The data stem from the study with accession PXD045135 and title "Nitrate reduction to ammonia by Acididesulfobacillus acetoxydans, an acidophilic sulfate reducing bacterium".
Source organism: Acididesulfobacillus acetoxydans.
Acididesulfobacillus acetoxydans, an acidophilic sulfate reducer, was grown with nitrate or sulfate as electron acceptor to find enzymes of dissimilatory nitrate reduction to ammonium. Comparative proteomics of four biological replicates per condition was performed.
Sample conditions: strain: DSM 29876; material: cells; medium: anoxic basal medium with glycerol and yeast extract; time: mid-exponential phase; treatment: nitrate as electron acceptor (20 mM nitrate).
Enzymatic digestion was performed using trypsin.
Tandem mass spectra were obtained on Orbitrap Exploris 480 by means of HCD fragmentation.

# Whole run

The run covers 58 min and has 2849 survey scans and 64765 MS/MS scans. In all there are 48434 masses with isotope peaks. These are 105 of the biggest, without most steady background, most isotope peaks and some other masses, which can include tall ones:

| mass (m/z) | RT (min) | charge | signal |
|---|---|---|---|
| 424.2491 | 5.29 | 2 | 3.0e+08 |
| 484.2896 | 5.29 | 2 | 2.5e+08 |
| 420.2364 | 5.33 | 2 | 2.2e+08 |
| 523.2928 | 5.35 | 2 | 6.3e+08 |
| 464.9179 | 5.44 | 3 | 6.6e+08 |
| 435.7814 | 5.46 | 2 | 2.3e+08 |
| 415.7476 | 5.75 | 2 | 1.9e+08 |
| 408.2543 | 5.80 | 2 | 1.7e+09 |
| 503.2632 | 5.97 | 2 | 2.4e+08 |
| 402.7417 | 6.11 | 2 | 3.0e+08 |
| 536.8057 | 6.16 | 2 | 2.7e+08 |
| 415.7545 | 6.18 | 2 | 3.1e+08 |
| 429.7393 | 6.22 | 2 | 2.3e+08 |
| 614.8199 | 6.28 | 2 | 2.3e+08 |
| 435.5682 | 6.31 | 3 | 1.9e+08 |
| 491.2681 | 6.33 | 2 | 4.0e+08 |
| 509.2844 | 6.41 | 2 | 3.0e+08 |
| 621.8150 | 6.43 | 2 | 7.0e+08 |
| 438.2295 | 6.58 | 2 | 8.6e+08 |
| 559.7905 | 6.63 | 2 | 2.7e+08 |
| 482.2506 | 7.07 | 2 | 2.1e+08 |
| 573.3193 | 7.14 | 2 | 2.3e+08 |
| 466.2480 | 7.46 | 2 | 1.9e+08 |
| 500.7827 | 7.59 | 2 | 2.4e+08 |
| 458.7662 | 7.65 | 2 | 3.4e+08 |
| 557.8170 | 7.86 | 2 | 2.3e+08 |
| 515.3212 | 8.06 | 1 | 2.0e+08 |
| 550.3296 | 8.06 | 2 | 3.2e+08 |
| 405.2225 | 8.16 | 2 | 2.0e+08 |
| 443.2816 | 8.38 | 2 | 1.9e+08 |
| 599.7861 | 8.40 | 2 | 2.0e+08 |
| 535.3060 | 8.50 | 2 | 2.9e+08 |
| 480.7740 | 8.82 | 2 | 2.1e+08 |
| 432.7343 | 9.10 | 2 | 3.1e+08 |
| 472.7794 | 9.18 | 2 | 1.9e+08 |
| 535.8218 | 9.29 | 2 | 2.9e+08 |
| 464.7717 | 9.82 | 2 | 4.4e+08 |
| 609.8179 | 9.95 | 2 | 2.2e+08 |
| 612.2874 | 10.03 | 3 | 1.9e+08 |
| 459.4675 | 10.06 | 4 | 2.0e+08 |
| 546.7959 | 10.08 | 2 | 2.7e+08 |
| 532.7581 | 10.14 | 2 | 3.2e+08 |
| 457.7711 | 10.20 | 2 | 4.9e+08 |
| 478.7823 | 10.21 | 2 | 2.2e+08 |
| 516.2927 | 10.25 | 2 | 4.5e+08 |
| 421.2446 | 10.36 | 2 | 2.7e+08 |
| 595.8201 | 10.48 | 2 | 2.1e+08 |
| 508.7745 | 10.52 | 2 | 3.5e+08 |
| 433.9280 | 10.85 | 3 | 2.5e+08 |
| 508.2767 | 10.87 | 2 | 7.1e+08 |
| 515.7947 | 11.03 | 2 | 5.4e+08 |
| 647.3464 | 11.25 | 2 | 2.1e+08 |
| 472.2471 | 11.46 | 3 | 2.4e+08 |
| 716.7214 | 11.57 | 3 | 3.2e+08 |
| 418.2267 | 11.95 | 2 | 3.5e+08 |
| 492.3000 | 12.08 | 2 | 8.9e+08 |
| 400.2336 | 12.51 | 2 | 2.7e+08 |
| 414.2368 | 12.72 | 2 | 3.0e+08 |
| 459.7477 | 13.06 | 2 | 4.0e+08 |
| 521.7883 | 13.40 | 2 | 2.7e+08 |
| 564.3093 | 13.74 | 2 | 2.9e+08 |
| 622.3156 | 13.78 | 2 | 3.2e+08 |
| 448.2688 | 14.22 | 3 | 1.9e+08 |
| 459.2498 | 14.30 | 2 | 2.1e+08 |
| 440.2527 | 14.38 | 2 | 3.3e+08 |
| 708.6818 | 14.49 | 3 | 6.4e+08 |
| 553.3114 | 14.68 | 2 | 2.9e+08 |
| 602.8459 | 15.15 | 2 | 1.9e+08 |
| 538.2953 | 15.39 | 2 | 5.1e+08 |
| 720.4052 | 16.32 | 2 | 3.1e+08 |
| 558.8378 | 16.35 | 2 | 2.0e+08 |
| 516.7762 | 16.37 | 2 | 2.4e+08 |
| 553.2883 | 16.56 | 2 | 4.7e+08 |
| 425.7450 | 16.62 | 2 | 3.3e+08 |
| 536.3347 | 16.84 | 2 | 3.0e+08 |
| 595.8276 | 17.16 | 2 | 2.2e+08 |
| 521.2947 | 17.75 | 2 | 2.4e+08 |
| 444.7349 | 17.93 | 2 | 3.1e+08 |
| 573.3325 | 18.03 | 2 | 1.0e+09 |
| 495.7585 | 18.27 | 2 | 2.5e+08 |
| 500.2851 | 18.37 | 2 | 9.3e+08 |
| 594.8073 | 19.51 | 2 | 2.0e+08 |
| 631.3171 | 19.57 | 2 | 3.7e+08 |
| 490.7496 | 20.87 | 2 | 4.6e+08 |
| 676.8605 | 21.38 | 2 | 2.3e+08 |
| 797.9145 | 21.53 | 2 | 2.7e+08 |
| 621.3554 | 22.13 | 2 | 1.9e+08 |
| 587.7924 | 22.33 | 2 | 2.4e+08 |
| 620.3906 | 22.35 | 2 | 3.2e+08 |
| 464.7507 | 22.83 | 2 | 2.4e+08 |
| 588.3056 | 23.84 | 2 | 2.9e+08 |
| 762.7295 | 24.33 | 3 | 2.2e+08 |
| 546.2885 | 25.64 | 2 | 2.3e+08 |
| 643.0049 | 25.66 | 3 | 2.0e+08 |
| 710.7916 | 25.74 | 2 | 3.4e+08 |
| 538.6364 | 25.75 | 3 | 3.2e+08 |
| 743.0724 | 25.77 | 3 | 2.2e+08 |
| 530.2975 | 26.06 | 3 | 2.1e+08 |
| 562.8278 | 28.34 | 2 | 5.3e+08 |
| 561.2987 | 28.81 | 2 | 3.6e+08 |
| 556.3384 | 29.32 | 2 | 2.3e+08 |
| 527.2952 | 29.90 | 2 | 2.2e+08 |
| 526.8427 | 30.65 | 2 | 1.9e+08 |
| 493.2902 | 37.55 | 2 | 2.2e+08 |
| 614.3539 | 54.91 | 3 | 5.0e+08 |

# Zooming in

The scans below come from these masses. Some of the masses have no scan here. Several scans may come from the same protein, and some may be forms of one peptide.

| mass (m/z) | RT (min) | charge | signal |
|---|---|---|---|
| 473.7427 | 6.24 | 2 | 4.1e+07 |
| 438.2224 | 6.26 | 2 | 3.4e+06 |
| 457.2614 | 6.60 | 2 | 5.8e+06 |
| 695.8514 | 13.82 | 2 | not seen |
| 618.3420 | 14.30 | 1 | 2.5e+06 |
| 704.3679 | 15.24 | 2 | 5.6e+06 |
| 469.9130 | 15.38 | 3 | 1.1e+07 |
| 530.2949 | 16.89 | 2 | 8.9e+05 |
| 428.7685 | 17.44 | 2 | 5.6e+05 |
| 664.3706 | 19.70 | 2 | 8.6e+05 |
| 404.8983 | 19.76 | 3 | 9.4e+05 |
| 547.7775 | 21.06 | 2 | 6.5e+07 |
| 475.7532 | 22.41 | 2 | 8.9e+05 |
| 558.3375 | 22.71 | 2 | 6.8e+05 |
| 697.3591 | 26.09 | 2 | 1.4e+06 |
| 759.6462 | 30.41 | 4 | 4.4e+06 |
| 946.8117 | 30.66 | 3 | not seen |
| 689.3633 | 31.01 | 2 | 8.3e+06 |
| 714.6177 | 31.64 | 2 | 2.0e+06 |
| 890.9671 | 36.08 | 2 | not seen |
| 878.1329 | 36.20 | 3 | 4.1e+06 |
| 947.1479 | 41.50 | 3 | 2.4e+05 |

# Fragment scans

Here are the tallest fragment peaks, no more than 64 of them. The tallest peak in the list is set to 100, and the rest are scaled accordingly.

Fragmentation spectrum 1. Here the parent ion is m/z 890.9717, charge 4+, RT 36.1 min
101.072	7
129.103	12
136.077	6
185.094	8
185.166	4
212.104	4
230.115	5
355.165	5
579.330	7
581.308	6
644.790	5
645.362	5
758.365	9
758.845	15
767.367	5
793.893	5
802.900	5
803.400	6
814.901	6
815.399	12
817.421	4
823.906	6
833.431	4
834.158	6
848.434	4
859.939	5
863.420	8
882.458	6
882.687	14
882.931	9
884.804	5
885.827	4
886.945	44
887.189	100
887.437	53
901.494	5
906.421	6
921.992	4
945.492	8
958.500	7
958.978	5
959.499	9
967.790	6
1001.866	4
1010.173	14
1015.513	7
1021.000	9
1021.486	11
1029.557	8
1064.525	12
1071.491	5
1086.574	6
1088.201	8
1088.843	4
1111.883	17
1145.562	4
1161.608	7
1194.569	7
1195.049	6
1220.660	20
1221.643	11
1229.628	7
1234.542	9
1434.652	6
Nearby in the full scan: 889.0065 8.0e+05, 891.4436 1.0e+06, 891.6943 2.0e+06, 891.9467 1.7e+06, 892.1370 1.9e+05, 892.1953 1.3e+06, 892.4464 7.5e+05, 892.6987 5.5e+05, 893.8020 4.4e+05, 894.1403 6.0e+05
Peak identities: 129.103 is y(1)-H2O, 136.077 is immonium Y, 581.308 is y(10)(2+), 793.893 is b(14)-H2O(2+), 802.900 is b(14)(2+), 803.400 is b(14)(2+) isotope, 901.494 is y(8), 921.992 is y(17)(2+), 1161.608 is y(10)
Putative peptide: ALESHYARFEELGTIPLGLSVDPYPSKNAWAK with an M+1 precursor - tentative, 60%
Protein: Alkyl hydroperoxide reductase subunit C-like protein (DEACI_2632, A0A8S0X5W7), if the peptide is right

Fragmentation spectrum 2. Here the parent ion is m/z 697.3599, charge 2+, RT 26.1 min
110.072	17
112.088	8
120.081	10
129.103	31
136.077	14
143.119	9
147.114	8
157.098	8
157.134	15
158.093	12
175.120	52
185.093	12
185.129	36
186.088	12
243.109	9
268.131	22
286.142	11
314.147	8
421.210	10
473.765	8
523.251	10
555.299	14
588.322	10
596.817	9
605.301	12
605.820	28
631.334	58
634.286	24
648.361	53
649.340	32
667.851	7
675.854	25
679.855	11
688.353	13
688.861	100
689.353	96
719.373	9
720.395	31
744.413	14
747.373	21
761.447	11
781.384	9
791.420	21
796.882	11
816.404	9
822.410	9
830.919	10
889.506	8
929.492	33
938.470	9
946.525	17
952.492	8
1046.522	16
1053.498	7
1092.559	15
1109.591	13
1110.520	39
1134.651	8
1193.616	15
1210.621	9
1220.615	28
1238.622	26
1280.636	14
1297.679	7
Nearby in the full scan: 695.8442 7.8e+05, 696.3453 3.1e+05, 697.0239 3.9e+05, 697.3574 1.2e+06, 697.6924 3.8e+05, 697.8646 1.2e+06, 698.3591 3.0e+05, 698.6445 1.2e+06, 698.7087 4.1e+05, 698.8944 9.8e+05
Peak identities: 120.081 is immonium F, 129.103 is y(1)-H2O, 147.114 is y(1), 157.134 is a(2), 185.129 is b(2), 605.301 is y(11)(2+), 688.353 is precursor-H2O(2+), 720.395 is y(6), 791.420 is y(7), 938.470 is y(8), 1046.522 is y(10)-CH4SO, 1053.498 is y(9), 1110.520 is y(10), 1280.636 is y(12)
Putative peptide: IAVGDM[Oxidation]APDFTLK - confident, 99%
Protein: Alkyl hydroperoxide reductase subunit C-like protein (DEACI_2632, A0A8S0X5W7)

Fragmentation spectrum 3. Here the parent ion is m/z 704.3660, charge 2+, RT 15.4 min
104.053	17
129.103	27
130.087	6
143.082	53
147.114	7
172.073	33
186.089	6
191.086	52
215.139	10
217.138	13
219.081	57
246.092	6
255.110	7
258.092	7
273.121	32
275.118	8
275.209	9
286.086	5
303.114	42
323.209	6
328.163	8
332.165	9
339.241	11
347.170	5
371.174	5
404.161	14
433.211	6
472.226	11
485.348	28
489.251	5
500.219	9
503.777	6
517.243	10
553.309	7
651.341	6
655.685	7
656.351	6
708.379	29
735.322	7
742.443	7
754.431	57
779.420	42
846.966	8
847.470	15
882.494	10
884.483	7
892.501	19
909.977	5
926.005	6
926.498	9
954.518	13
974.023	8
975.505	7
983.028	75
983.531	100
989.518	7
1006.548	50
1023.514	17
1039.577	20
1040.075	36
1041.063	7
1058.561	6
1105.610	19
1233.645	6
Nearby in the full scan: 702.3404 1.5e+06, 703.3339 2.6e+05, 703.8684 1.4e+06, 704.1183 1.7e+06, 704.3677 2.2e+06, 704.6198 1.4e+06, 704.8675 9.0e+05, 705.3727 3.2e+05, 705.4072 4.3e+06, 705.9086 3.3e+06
Peak identities: 104.053 is immonium M, 129.103 is y(1)-H2O, 130.087 is y(1)-NH3, 147.114 is y(1), 172.073 is b(2), 275.118 is a(3), 286.086 is b(3)-NH3, 303.114 is b(3), 503.777 is y(9)(2+), 553.309 is y(10)(2+), 708.379 is y(6), 779.420 is y(7), 892.501 is y(8), 989.518 is y(9)-NH3, 1006.548 is y(9), 1105.610 is y(10)
Putative peptide: GNMVNLAGYRGQK - confident, 99%
Protein: Alkyl hydroperoxide reductase subunit C-like protein (DEACI_2632, A0A8S0X5W7)
Further peaks fit a co-eluting peptide: SMITGNMIGGSAGQPPKKDEAAGEPLKK, charge 4, m/z 703.87; its peaks: 219.081 is b(2), 275.209 is y(2), 332.165 is b(3), 433.211 is b(4), 485.348 is y(4), 735.322 is b(7), 742.443 is y(7)

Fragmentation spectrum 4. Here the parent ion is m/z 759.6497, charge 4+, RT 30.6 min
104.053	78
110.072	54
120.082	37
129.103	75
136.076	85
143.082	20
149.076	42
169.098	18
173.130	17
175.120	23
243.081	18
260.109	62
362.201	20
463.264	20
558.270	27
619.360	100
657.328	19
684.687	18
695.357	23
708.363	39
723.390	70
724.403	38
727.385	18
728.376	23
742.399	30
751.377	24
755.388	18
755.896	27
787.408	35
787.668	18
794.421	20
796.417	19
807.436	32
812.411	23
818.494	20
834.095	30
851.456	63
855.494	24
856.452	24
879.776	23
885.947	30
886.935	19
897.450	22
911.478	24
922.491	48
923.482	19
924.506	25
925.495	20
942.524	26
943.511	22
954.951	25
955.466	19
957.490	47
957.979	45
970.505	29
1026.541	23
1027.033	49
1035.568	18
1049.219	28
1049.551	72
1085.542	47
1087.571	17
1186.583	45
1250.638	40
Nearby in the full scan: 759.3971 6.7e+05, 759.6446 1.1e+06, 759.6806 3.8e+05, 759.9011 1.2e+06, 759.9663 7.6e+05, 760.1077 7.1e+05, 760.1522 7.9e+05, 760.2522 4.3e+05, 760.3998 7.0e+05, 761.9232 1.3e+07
Peak identities: 110.072 is immonium H, 120.082 is immonium F, 136.076 is immonium Y, 175.120 is y(1), 558.270 is b(5), 619.360 is y(5), 657.328 is b(6), 684.687 is y(19)(3+), 727.385 is y(20)(3+), 728.376 is b(7), 755.388 is precursor-NH3(4+), 755.896 is b(14)-NH3(2+), 812.411 is y(15)(2+), 818.494 is y(7), 1026.541 is y(19)(2+)
Putative peptide: ASVHYVAQKPALFDGSVADNFAKPFSLR - fairly confident, 90%
Protein: ABC transporter (DEACI_1573, A0A8S0W3F8)
Further peaks fit a co-eluting peptide: AAAEKTGLISLADDSGLEADALAGAPGVHSAR, charge 4, m/z 759.40; its peaks: 143.082 is b(2), 723.390 is y(7), 851.456 is y(9), 855.494 is b(9), 922.491 is y(10), 942.524 is b(10), 1035.568 is y(11)

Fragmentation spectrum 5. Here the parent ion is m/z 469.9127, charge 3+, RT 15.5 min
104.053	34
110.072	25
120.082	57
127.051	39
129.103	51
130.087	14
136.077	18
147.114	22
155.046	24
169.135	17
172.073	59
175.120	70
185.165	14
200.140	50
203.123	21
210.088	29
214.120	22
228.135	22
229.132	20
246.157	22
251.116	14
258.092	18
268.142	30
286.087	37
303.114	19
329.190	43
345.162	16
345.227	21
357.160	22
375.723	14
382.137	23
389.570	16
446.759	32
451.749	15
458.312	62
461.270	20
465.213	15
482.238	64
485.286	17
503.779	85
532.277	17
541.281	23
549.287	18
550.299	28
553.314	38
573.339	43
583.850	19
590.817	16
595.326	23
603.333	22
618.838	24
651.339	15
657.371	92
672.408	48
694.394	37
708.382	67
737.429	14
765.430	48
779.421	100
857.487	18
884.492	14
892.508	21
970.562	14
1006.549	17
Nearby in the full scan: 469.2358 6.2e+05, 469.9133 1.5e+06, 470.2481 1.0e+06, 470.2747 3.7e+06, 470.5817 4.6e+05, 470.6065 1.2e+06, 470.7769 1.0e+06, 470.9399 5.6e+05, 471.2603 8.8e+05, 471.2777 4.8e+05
Same neutral mass as scan 3, at another charge and at about the same time. Shared peaks include that scan's b(3), y(1), y(6), y(7), y(8), y(9), y(9)(2+) and y(10)(2+).
Peak identities: 104.053 is immonium M, 129.103 is y(1)-H2O, 130.087 is y(1)-NH3, 136.077 is immonium Y, 147.114 is y(1), 155.046 is b(2)-NH3, 172.073 is b(2), 286.087 is b(3)-NH3, 303.114 is b(3), 345.162 is internal NMV, 446.759 is y(8)(2+), 503.779 is y(9)(2+), 553.314 is y(10)(2+), 618.838 is y(11)(2+), 708.382 is y(6), 779.421 is y(7), 892.508 is y(8), 1006.549 is y(9)
Putative peptide: GNMVNLAGYRGQK - confident, 99%
Protein: Alkyl hydroperoxide reductase subunit C-like protein (DEACI_2632, A0A8S0X5W7)

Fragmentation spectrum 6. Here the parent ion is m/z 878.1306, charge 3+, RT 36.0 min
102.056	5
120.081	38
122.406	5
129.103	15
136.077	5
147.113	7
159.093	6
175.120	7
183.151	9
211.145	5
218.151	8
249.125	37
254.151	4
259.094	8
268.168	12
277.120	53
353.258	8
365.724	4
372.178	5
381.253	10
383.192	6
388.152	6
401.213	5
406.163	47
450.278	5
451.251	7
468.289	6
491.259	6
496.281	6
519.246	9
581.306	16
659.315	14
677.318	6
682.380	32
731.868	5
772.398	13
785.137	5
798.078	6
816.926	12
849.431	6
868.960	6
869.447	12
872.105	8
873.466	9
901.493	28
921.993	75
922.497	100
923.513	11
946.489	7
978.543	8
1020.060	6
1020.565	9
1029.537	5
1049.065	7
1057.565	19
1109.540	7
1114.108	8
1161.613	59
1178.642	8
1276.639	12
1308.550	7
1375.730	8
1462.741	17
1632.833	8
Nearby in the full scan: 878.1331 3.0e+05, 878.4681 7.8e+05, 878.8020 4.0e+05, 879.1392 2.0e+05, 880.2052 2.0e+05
Peak identities: 102.056 is immonium E, 120.081 is immonium F, 129.103 is y(1)-H2O, 136.077 is immonium Y, 147.113 is y(1), 159.093 is immonium W, 183.151 is internal IP-CO, 211.145 is internal IP, 218.151 is y(2), 249.125 is a(2), 259.094 is internal EE, 268.168 is internal PLG, 277.120 is b(2), 372.178 is internal EEL, 381.253 is internal IPLG, 388.152 is b(3)-H2O, 401.213 is internal SKNA, 406.163 is b(3), 451.251 is y(8)(2+), 519.246 is b(4), 581.306 is y(10)(2+), 659.315 is b(6)-H2O, 677.318 is b(6), 731.868 is y(13)(2+), 772.398 is b(7)-H2O, 816.926 is y(15)(2+), 869.447 is b(8)-H2O, 873.466 is y(16)(2+), 901.493 is y(8), 921.993 is y(17)(2+), 922.497 is y(17)(2+) isotope, 978.543 is y(18)(2+), 1020.060 is y(19)-H2O(2+), 1020.565 is y(19)-H2O(2+) isotope, 1049.065 is y(20)-NH3(2+), 1057.565 is b(10), 1114.108 is y(21)(2+), 1161.613 is y(10), 1178.642 is y(22)(2+), 1276.639 is y(11), 1462.741 is y(13), 1632.833 is y(15)
Putative peptide: FEELGTIPLGLSVDPYPSKNAWAK - confident, 99%
Protein: Alkyl hydroperoxide reductase subunit C-like protein (DEACI_2632, A0A8S0X5W7)

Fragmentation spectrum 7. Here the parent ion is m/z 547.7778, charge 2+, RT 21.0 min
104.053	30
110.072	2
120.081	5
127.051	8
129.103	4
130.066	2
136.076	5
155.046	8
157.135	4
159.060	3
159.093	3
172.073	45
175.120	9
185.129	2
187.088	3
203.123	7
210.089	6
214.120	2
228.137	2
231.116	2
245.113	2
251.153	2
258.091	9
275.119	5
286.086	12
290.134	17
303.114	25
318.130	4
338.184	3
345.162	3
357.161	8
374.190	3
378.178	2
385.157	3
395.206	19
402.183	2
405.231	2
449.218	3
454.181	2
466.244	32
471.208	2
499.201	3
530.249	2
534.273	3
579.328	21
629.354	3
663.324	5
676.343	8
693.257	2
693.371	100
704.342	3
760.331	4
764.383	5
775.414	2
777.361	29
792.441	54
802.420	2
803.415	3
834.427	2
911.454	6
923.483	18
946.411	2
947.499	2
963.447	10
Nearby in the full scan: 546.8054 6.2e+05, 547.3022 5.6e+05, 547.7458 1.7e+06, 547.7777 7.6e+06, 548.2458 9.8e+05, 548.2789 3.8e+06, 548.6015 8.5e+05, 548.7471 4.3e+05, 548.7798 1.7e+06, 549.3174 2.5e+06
Against scan 5, this peptide measures about 313.18 Da lighter. The peaks in common include scan 5's b(2) and b(3). Moved by the same mass: scan 5's y(6) to 395.206 (y(3) here), y(7) to 466.244 (y(4) here), y(8) to 579.328 (y(5) here), y(9) to 693.371 (y(6) here).
Peak identities: 104.053 is immonium M, 136.076 is immonium Y, 155.046 is b(2)-NH3, 157.135 is internal LA-CO, 172.073 is b(2), 175.120 is y(1), 185.129 is internal LA, 203.123 is internal MV-CO, 214.120 is internal VN, 228.137 is internal NL, 231.116 is internal MV, 275.119 is a(3), 286.086 is b(3)-NH3, 303.114 is b(3), 338.184 is y(2), 345.162 is internal NMV, 374.190 is a(4), 378.178 is y(3)-NH3, 385.157 is b(4)-NH3, 395.206 is y(3), 402.183 is b(4), 449.218 is y(4)-NH3, 466.244 is y(4), 499.201 is b(5)-NH3, 579.328 is y(5), 676.343 is y(6)-NH3, 693.371 is y(6), 775.414 is y(7)-NH3, 792.441 is y(7), 923.483 is y(8)
Putative peptide: GNMVNLAGYR - confident, 99%
Protein: Alkyl hydroperoxide reductase subunit C-like protein (DEACI_2632, A0A8S0X5W7)
Further peaks fit a co-eluting peptide: MWNEEMVR, charge 2, m/z 547.75; its peaks: 318.130 is b(2), 405.231 is y(3), 534.273 is y(4), 777.361 is y(6), 963.447 is y(7)

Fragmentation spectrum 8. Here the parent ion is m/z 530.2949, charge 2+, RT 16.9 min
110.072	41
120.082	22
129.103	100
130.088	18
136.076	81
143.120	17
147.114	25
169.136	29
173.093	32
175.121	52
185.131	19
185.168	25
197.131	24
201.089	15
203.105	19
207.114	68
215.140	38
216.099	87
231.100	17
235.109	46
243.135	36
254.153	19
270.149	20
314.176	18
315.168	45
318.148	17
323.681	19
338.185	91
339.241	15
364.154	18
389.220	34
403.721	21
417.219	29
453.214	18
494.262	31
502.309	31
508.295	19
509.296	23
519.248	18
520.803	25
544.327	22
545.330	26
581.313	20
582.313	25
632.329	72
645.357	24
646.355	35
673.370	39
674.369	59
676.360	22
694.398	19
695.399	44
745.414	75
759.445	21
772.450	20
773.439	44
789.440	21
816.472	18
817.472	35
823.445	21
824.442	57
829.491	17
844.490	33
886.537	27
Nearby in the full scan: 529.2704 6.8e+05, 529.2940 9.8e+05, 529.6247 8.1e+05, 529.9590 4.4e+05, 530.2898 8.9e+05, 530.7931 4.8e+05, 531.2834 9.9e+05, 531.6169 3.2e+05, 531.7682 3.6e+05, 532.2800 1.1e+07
Peak identities: 129.103 is y(1)-H2O, 130.088 is y(1)-NH3, 147.114 is y(1), 216.099 is b(2), 315.168 is b(3), 519.248 is y(5), 632.329 is y(6), 745.414 is y(7), 844.490 is y(8)
Putative peptide: TNVILDAEGK - fairly confident, 90%
Protein: Alkyl hydroperoxide reductase subunit C-like protein (DEACI_2632, A0A8S0X5W7)

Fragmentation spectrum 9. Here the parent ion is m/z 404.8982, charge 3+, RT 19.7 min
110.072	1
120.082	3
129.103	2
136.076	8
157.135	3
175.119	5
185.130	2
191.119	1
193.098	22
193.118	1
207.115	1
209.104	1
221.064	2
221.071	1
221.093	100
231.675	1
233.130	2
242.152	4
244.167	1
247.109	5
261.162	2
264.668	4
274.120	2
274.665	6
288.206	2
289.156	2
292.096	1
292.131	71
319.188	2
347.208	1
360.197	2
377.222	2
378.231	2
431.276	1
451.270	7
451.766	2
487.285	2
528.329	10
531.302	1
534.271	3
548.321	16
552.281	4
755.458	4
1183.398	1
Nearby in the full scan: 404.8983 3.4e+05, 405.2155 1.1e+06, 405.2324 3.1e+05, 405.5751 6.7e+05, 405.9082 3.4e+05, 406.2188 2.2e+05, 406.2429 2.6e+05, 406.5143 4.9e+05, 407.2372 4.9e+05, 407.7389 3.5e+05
Peak identities: 110.072 is immonium H, 136.076 is immonium Y, 157.135 is a(2), 175.119 is y(1), 185.130 is b(2), 274.665 is y(4)(2+), 288.206 is y(2), 451.270 is y(3), 531.302 is y(4)-NH3, 534.271 is b(5)-H2O, 548.321 is y(4), 552.281 is b(5)
Putative peptide: IAHETLPYLR - confident, 99%
Protein: histidine kinase (DEACI_1336, A0A8S0VWB6)
Further peaks fit a co-eluting peptide: AGLAFGGIPAGKR, charge 3, m/z 405.57; its peaks: 242.152 is b(3), 431.276 is y(4), 528.329 is y(5), 755.458 is y(8)

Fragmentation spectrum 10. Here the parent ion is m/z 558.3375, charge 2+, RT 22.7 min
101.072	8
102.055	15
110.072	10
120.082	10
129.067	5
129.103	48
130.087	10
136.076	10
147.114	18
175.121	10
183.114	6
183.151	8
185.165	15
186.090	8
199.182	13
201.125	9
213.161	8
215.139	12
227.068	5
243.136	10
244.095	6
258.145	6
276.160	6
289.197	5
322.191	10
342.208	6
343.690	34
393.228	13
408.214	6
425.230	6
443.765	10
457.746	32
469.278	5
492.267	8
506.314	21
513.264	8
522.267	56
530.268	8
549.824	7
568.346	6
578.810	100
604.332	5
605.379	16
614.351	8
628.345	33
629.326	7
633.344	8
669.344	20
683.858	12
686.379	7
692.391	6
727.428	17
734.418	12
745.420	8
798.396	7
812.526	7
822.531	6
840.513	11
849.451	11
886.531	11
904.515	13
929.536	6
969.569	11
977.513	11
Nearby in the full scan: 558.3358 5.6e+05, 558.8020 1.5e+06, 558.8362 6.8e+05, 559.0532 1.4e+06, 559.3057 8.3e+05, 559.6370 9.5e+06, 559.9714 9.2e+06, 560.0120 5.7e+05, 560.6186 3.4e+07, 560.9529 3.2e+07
Peak identities: 102.055 is immonium E, 129.103 is y(1)-H2O, 130.087 is y(1)-NH3, 147.114 is y(1), 258.145 is y(2)-H2O, 276.160 is y(2), 549.824 is precursor-NH3(2+), 614.351 is b(5), 727.428 is b(6), 812.526 is a(7), 840.513 is b(7), 969.569 is b(8)
Putative peptide: RVLMNLLEK - fairly confident, 90%
Protein: Translation initiation factor 2 (DEACI_0360, A0A8S0Y3W1)
Further peaks fit a co-eluting peptide: AIHALVEDQVLEVEPGRNSR, charge 4, m/z 558.80; its peaks: 175.121 is y(1), 322.191 is b(3), 393.228 is b(4), 506.314 is b(5), 605.379 is b(6), 686.379 is y(6), 849.451 is b(8), 977.513 is b(9)

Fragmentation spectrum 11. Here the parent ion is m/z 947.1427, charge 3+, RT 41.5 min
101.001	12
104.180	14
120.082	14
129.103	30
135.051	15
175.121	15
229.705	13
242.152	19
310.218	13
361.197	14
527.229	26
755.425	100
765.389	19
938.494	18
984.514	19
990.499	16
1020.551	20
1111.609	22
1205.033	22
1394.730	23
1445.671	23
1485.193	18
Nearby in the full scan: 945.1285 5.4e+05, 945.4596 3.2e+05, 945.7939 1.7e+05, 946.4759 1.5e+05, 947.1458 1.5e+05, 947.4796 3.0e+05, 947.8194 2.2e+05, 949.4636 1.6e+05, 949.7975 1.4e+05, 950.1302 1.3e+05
Peak identities: 175.121 is y(1), 242.152 is b(2), 361.197 is y(2), 527.229 is internal PWQD, 755.425 is y(6), 765.389 is b(9)-H2O, 938.494 is y(15)-H2O(2+), 1111.609 is y(9), 1394.730 is y(11), 1445.671 is b(14)
Putative peptide: LQPASGGTAYLEEQPWQDIPSPIWR - fairly confident, 90%
Protein: ABC transporter (DEACI_1573, A0A8S0W3F8)

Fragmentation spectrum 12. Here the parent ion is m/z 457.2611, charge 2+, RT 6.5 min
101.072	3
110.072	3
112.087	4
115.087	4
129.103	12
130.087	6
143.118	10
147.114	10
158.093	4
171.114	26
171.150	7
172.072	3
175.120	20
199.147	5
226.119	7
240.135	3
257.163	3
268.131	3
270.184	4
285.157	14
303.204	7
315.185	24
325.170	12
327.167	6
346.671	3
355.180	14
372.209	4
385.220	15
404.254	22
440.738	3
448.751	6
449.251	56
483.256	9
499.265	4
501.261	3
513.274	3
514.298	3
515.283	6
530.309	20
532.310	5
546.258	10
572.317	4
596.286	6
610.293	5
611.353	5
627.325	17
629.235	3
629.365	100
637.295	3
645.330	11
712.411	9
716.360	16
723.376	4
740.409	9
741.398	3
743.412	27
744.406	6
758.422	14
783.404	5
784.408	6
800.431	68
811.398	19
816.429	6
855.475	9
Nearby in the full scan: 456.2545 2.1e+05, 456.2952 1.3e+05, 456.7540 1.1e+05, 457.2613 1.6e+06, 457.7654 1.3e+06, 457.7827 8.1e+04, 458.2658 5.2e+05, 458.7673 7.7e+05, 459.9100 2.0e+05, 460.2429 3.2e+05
Peak identities: 101.072 is immonium Q, 129.103 is y(1)-H2O, 130.087 is y(1)-NH3, 143.118 is a(2), 147.114 is y(1), 171.114 is b(2), 172.072 is internal GN, 226.119 is internal PQ, 257.163 is a(3), 268.131 is b(3)-NH3, 285.157 is b(3), 303.204 is y(3), 315.185 is y(6)(2+), 327.167 is internal PQT, 372.209 is y(7)(2+), 404.254 is y(4), 448.751 is precursor-NH3(2+), 483.256 is internal PQTGV, 514.298 is y(5)-H2O, 515.283 is y(5)-NH3, 532.310 is y(5), 611.353 is y(6)-H2O, 629.365 is y(6), 743.412 is y(7), 783.404 is y(8)-NH3, 800.431 is y(8)
Putative peptide: LGNPQTGVK - confident, 99%
Protein: Uncharacterized protein (DEACI_0573, A0A8S0WFZ9)

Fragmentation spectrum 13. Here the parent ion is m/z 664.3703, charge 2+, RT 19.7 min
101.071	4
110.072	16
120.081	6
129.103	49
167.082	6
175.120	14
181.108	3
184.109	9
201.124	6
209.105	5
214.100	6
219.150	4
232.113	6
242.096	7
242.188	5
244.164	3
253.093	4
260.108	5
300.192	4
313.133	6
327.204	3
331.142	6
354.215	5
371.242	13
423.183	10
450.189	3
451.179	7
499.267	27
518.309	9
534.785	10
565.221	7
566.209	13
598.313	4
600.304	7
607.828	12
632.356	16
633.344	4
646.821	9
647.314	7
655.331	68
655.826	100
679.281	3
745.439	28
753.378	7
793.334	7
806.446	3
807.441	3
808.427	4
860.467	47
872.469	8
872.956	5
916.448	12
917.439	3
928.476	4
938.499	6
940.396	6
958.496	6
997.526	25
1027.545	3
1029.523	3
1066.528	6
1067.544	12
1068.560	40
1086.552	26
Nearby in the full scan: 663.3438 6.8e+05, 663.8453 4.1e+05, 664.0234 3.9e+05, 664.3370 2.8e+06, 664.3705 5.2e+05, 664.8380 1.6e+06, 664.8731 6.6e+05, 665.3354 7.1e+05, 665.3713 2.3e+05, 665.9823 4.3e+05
Peak identities: 129.103 is y(1)-H2O, 242.188 is b(2), 300.192 is y(3)-NH3, 607.828 is y(11)(2+), 753.378 is y(7), 916.448 is y(8), 1029.523 is y(9), 1068.560 is b(10), 1086.552 is y(10)
Putative peptide: LKGLYGESYGLK - fairly confident, 90%
Protein: histidine kinase (DEACI_1336, A0A8S0VWB6)

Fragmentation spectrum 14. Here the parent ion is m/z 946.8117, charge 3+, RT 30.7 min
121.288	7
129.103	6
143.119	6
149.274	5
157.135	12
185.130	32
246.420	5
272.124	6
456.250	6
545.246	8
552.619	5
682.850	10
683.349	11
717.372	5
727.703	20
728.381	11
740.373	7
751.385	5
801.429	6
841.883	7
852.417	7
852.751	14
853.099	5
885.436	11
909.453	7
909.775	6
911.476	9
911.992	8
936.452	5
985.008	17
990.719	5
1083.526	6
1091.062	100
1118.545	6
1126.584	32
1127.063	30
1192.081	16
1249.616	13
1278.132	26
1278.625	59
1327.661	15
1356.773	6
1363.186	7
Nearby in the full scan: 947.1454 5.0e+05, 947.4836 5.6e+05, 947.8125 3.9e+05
Peak identities: 157.135 is a(2), 185.130 is b(2), 456.250 is b(5), 682.850 is y(12)(2+), 683.349 is y(12)(2+) isotope, 740.373 is y(13)(2+), 852.417 is b(9)-H2O, 911.476 is y(16)(2+), 985.008 is y(17)(2+), 1091.062 is y(19)(2+), 1118.545 is b(11), 1126.584 is y(20)(2+), 1192.081 is y(21)(2+), 1249.616 is y(22)(2+), 1278.132 is y(23)(2+), 1278.625 is y(23)(2+) isotope, 1327.661 is y(24)(2+), 1363.186 is y(25)(2+)
Putative peptide: IAVGDMAPDFTLKDNRGNMVNLAGYR - fairly confident, 90%
Protein: Alkyl hydroperoxide reductase subunit C-like protein (DEACI_2632, A0A8S0X5W7)

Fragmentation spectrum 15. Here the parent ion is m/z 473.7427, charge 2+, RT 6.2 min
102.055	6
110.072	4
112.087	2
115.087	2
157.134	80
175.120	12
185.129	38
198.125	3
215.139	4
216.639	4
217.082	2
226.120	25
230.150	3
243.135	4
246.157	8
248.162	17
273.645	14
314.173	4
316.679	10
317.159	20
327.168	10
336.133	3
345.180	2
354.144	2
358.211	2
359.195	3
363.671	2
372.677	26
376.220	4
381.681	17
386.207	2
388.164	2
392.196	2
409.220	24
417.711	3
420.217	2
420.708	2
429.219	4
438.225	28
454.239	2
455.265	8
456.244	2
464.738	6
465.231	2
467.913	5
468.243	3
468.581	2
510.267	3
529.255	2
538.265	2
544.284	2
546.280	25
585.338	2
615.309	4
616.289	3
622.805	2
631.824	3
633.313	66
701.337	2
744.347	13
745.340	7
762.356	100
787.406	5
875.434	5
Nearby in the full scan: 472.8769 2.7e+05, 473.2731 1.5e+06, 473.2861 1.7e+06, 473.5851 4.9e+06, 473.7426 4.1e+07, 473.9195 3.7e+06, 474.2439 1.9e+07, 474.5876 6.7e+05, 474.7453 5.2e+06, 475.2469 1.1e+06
Peak identities: 102.055 is immonium E, 110.072 is immonium H, 112.087 is immonium R-NH3, 157.134 is a(2), 175.120 is y(1), 185.129 is b(2), 215.139 is internal LE-CO, 217.082 is internal ES, 243.135 is internal LE, 246.157 is y(2), 273.645 is y(4)(2+), 314.173 is b(3), 317.159 is y(5)(2+), 336.133 is internal ESH-H2O, 354.144 is internal ESH, 372.677 is y(6)-H2O(2+), 381.681 is y(6)(2+), 388.164 is internal SHY, 392.196 is y(3)-NH3, 409.220 is y(3), 429.219 is y(7)-H2O(2+), 438.225 is y(7)(2+), 464.738 is precursor-H2O(2+), 465.231 is precursor-NH3(2+), 510.267 is a(5), 529.255 is y(4)-NH3, 538.265 is b(5), 546.280 is y(4), 615.309 is y(5)-H2O, 616.289 is y(5)-NH3, 633.313 is y(5), 744.347 is y(6)-H2O, 762.356 is y(6), 875.434 is y(7)
Putative peptide: ALESHYAR - confident, 99%
Protein: Alkyl hydroperoxide reductase subunit C-like protein (DEACI_2632, A0A8S0X5W7)

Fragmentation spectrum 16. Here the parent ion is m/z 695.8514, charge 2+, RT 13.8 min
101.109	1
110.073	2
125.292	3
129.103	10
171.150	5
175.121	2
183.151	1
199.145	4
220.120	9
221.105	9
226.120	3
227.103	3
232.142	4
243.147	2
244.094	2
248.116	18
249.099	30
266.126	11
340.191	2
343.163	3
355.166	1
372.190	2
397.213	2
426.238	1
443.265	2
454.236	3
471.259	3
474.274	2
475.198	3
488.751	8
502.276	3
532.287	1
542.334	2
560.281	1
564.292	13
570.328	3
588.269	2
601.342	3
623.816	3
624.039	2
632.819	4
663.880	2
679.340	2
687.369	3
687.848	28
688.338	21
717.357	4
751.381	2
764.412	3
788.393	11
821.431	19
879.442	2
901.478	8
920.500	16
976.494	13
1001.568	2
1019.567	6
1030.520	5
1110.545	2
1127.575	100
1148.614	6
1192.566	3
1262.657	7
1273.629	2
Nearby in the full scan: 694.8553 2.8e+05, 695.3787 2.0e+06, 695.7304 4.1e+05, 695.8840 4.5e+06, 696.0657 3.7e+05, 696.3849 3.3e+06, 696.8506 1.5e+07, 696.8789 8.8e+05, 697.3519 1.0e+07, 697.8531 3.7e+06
Peak identities: 171.150 is a(2), 175.121 is y(1), 199.145 is b(2), 397.213 is b(4)-H2O, 488.751 is y(10)(2+), 679.340 is b(8)-H2O, 751.381 is y(7), 879.442 is y(9), 976.494 is y(10), 1192.566 is y(12), 1273.629 is y(13)-H2O
Putative peptide: VVSEPGAGTTVSMR - fairly confident, 90%
Protein: histidine kinase (DEACI_1336, A0A8S0VWB6)
Further peaks fit a co-eluting peptide: KNEVVGYVAQAGR, charge 2, m/z 695.88; its peaks: 232.142 is y(2), 243.147 is b(2), 372.190 is b(3), 471.259 is b(4), 502.276 is y(5), 570.328 is b(5), 601.342 is y(6), 764.412 is y(7), 821.431 is y(8), 920.500 is y(9), 1019.567 is y(10), 1148.614 is y(11), 1262.657 is y(12)

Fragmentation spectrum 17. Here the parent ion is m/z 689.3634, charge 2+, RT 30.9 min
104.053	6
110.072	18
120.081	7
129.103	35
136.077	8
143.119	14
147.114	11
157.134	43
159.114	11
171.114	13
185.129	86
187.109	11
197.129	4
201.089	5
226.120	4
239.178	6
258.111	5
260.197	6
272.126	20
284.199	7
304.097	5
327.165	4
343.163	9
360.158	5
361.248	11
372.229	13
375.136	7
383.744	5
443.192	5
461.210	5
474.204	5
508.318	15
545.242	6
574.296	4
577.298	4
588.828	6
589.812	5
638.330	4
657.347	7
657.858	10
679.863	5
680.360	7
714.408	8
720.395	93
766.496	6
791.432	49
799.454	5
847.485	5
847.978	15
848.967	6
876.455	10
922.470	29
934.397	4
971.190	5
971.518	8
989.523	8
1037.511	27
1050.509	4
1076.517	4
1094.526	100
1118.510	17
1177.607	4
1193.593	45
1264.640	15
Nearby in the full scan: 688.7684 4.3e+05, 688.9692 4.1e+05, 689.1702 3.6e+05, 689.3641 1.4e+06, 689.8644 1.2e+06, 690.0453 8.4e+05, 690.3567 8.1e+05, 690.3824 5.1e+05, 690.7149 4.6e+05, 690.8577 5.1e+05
Relative to scan 2, this peptide measures about 15.99 Da lighter. Shared peaks include that scan's b(2), y(1), y(6) and y(7). Shifted by that mass: that scan's y(8) to 922.470, y(9) to 1037.511, y(10) to 1094.526, y(12) to 1264.640.
Peak identities: 104.053 is immonium M, 120.081 is immonium F, 129.103 is y(1)-H2O, 143.119 is internal AV-CO, 147.114 is y(1), 157.134 is a(2), 171.114 is internal AV, 185.129 is b(2), 260.197 is y(2), 272.126 is internal VGD, 284.199 is b(3), 304.097 is internal GDM, 343.163 is internal AVGD, 360.158 is internal PDF, 361.248 is y(3), 375.136 is internal GDMA, 508.318 is y(4), 680.360 is precursor-H2O(2+), 720.395 is y(6), 791.432 is y(7), 922.470 is y(8), 1037.511 is y(9), 1076.517 is y(10)-H2O, 1094.526 is y(10), 1118.510 is b(11), 1193.593 is y(11), 1264.640 is y(12)
Putative peptide: IAVGDMAPDFTLK - confident, 99%
Protein: Alkyl hydroperoxide reductase subunit C-like protein (DEACI_2632, A0A8S0X5W7)

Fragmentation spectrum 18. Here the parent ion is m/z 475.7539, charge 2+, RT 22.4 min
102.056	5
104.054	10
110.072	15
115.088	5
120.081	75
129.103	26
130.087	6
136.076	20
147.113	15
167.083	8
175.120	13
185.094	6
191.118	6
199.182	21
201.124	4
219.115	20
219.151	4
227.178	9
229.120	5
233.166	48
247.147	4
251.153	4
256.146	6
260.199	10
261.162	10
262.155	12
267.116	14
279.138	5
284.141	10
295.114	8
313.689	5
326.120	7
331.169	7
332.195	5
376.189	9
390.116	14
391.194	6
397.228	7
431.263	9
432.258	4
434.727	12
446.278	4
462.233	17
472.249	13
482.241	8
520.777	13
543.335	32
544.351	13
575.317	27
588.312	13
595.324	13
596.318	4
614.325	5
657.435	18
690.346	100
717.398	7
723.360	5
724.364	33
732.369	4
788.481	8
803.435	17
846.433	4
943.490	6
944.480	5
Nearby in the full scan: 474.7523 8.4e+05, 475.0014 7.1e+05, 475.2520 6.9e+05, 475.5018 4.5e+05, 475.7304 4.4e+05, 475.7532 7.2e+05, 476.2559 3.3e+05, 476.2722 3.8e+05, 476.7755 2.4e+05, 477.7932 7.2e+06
Peak identities: 102.056 is immonium E, 120.081 is immonium F, 175.120 is y(1), 233.166 is a(2), 261.162 is b(2), 262.155 is y(2), 376.189 is b(3), 391.194 is y(3), 462.233 is y(4), 575.317 is y(5), 690.346 is y(6), 803.435 is y(7)
Putative peptide: FLDLAESR - confident, 99%
Protein: ABC transporter (DEACI_1573, A0A8S0W3F8)
Further peaks fit a co-eluting peptide: YMLLVQGK, charge 2, m/z 476.27; its peaks: 147.113 is y(1), 295.114 is b(2), 332.195 is y(3), 431.263 is y(4), 544.351 is y(5), 657.435 is y(6)

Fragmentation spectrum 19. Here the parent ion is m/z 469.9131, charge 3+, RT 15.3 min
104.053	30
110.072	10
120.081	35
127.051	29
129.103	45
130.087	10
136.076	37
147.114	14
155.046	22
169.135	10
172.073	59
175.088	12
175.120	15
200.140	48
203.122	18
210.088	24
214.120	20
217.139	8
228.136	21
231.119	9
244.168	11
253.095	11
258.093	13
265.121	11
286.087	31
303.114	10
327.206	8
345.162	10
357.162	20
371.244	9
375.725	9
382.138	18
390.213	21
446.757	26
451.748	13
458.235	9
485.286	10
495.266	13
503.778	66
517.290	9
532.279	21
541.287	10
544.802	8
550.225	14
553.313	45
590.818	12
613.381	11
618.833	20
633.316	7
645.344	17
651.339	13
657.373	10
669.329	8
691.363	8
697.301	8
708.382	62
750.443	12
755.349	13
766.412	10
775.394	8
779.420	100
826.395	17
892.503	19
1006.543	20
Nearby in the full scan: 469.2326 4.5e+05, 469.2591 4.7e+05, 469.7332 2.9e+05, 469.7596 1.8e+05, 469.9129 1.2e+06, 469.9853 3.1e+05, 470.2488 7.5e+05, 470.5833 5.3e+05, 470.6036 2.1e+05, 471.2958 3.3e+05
The same neutral mass as scan 3, at another charge and at about the same time. The peaks in common include scan 3's b(3), y(1), y(6), y(7), y(8), y(9), y(9)(2+) and y(10)(2+).
Peak identities: 104.053 is immonium M, 129.103 is y(1)-H2O, 130.087 is y(1)-NH3, 136.076 is immonium Y, 147.114 is y(1), 155.046 is b(2)-NH3, 172.073 is b(2), 200.140 is internal NL-CO, 203.122 is internal MV-CO, 214.120 is internal VN, 228.136 is internal NL, 231.119 is internal MV, 286.087 is b(3)-NH3, 303.114 is b(3), 327.206 is internal VNL, 345.162 is internal NMV, 390.213 is y(7)(2+), 446.757 is y(8)(2+), 495.266 is y(9)-NH3(2+), 503.778 is y(9)(2+), 544.802 is y(10)-NH3(2+), 553.313 is y(10)(2+), 618.833 is y(11)(2+), 708.382 is y(6), 779.420 is y(7), 892.503 is y(8), 1006.543 is y(9)
Putative peptide: GNMVNLAGYRGQK - confident, 99%
Protein: Alkyl hydroperoxide reductase subunit C-like protein (DEACI_2632, A0A8S0X5W7)

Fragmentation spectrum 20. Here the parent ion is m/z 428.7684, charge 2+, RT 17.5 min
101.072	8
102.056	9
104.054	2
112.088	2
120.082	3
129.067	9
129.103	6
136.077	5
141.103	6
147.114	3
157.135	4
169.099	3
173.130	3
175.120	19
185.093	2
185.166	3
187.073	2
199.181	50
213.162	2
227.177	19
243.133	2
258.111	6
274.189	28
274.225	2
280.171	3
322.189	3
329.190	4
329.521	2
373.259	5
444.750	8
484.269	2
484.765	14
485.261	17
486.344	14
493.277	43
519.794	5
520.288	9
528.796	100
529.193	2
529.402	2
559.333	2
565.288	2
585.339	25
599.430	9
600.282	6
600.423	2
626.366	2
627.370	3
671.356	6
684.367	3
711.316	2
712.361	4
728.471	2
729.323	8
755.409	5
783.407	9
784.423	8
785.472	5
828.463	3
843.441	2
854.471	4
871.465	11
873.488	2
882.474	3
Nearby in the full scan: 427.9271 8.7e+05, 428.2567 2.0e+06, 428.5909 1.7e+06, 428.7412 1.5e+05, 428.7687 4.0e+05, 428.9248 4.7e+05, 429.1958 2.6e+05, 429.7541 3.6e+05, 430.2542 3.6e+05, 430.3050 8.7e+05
Peak identities: 101.072 is a(2), 102.056 is immonium E, 112.088 is immonium R-NH3, 129.067 is b(2), 175.120 is y(1), 258.111 is b(3), 274.189 is y(2), 373.259 is y(3), 486.344 is y(4), 599.430 is y(5), 728.471 is y(6)
Putative peptide: AGEILVVR - confident, 99%
Protein: ABC transporter (DEACI_1573, A0A8S0W3F8)

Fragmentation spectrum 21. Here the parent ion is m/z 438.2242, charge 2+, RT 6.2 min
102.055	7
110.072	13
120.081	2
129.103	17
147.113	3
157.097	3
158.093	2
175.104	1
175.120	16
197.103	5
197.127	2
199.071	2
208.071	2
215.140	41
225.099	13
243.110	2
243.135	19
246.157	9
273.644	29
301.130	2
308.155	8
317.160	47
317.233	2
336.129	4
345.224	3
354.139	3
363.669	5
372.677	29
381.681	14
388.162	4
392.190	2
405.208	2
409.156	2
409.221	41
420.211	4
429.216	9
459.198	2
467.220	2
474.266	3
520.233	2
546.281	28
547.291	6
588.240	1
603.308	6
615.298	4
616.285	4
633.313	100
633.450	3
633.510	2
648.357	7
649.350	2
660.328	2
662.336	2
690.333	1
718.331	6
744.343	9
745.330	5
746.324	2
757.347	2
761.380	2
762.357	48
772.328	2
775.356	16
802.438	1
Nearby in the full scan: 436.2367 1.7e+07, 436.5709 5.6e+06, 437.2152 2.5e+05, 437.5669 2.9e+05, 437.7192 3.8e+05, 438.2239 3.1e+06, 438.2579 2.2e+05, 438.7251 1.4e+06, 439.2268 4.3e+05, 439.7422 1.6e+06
Compared with scan 15, this peptide measures about 71.04 Da lighter. The two peak together, so the shorter may have broken off the longer in the ion source. Shared peaks include that scan's y(2), y(3), y(4), y(4)(2+), y(5), y(5)(2+), y(6) and y(6)(2+). Moved by the same mass: scan 15's b(3) to 243.135 (b(2) here).
Peak identities: 102.055 is immonium E, 110.072 is immonium H, 158.093 is y(1)-NH3, 175.120 is y(1), 197.103 is internal SH-CO, 215.140 is a(2), 225.099 is internal SH, 243.135 is b(2), 246.157 is y(2), 273.644 is y(4)(2+), 301.130 is internal HY, 308.155 is y(5)-H2O(2+), 317.160 is y(5)(2+), 336.129 is internal ESH-H2O, 354.139 is internal ESH, 372.677 is y(6)-H2O(2+), 381.681 is y(6)(2+), 388.162 is internal SHY, 392.190 is y(3)-NH3, 409.221 is y(3), 429.216 is precursor-H2O(2+), 459.198 is internal SHYA, 546.281 is y(4), 615.298 is y(5)-H2O, 616.285 is y(5)-NH3, 633.313 is y(5), 744.343 is y(6)-H2O, 745.330 is y(6)-NH3, 762.357 is y(6)
Putative peptide: LESHYAR - confident, 99%
Protein: Alkyl hydroperoxide reductase subunit C-like protein (DEACI_2632, A0A8S0X5W7)

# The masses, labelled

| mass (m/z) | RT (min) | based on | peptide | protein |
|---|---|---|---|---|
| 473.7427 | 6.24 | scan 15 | ALESHYAR | Alkyl hydroperoxide reductase subunit C-like protein (A0A8S0X5W7) |
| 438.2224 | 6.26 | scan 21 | LESHYAR | Alkyl hydroperoxide reductase subunit C-like protein (A0A8S0X5W7) |
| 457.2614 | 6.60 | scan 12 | LGNPQTGVK | Uncharacterized protein (A0A8S0WFZ9) |
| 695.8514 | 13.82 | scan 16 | VVSEPGAGTTVSMR | histidine kinase (A0A8S0VWB6) |
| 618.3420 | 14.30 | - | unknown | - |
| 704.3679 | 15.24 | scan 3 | GNMVNLAGYRGQK | Alkyl hydroperoxide reductase subunit C-like protein (A0A8S0X5W7) |
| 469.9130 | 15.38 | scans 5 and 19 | GNMVNLAGYRGQK | Alkyl hydroperoxide reductase subunit C-like protein (A0A8S0X5W7) |
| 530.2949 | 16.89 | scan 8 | TNVILDAEGK | Alkyl hydroperoxide reductase subunit C-like protein (A0A8S0X5W7) |
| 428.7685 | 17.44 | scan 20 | AGEILVVR | ABC transporter (A0A8S0W3F8) |
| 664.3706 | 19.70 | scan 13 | LKGLYGESYGLK | histidine kinase (A0A8S0VWB6) |
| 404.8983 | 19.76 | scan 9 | IAHETLPYLR | histidine kinase (A0A8S0VWB6) |
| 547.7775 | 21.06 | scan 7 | GNMVNLAGYR | Alkyl hydroperoxide reductase subunit C-like protein (A0A8S0X5W7) |
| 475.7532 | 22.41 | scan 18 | FLDLAESR | ABC transporter (A0A8S0W3F8) |
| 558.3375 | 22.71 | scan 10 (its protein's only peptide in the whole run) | RVLMNLLEK | Translation initiation factor 2 (A0A8S0Y3W1) (rests on one peptide) |
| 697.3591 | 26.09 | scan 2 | IAVGDM[Oxidation]APDFTLK | Alkyl hydroperoxide reductase subunit C-like protein (A0A8S0X5W7) |
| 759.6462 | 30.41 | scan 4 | ASVHYVAQKPALFDGSVADNFAKPFSLR | ABC transporter (A0A8S0W3F8) |
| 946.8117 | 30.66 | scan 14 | IAVGDMAPDFTLKDNRGNMVNLAGYR | Alkyl hydroperoxide reductase subunit C-like protein (A0A8S0X5W7) |
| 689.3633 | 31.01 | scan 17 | IAVGDMAPDFTLK | Alkyl hydroperoxide reductase subunit C-like protein (A0A8S0X5W7) |
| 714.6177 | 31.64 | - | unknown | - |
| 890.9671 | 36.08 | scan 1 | ALESHYARFEELGTIPLGLSVDPYPSKNAWAK with an M+1 precursor (uncertain) | Alkyl hydroperoxide reductase subunit C-like protein (A0A8S0X5W7), if the peptide is right |
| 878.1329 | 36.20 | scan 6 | FEELGTIPLGLSVDPYPSKNAWAK | Alkyl hydroperoxide reductase subunit C-like protein (A0A8S0X5W7) |
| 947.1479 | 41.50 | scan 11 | LQPASGGTAYLEEQPWQDIPSPIWR | ABC transporter (A0A8S0W3F8) |

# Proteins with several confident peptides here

- Scans 2, 3, 5, 6, 7, 8, 14, 15, 17, 19 and 21: 8 peptides of Alkyl hydroperoxide reductase subunit C-like protein (DEACI_2632, A0A8S0X5W7). These scans cover residues 5-33, 53-84 and 120-129 of its 154 residues. Scan 1 may belong here too.
- Scans 4, 11, 18 and 20: 4 peptides of ABC transporter (DEACI_1573, A0A8S0W3F8). These scans cover residues 26-33, 50-102 and 205-212 of its 217 residues.
- Scans 9, 13 and 16: 3 peptides of histidine kinase (DEACI_1336, A0A8S0VWB6). These scans cover residues 62-71 and 386-411 of its 431 residues.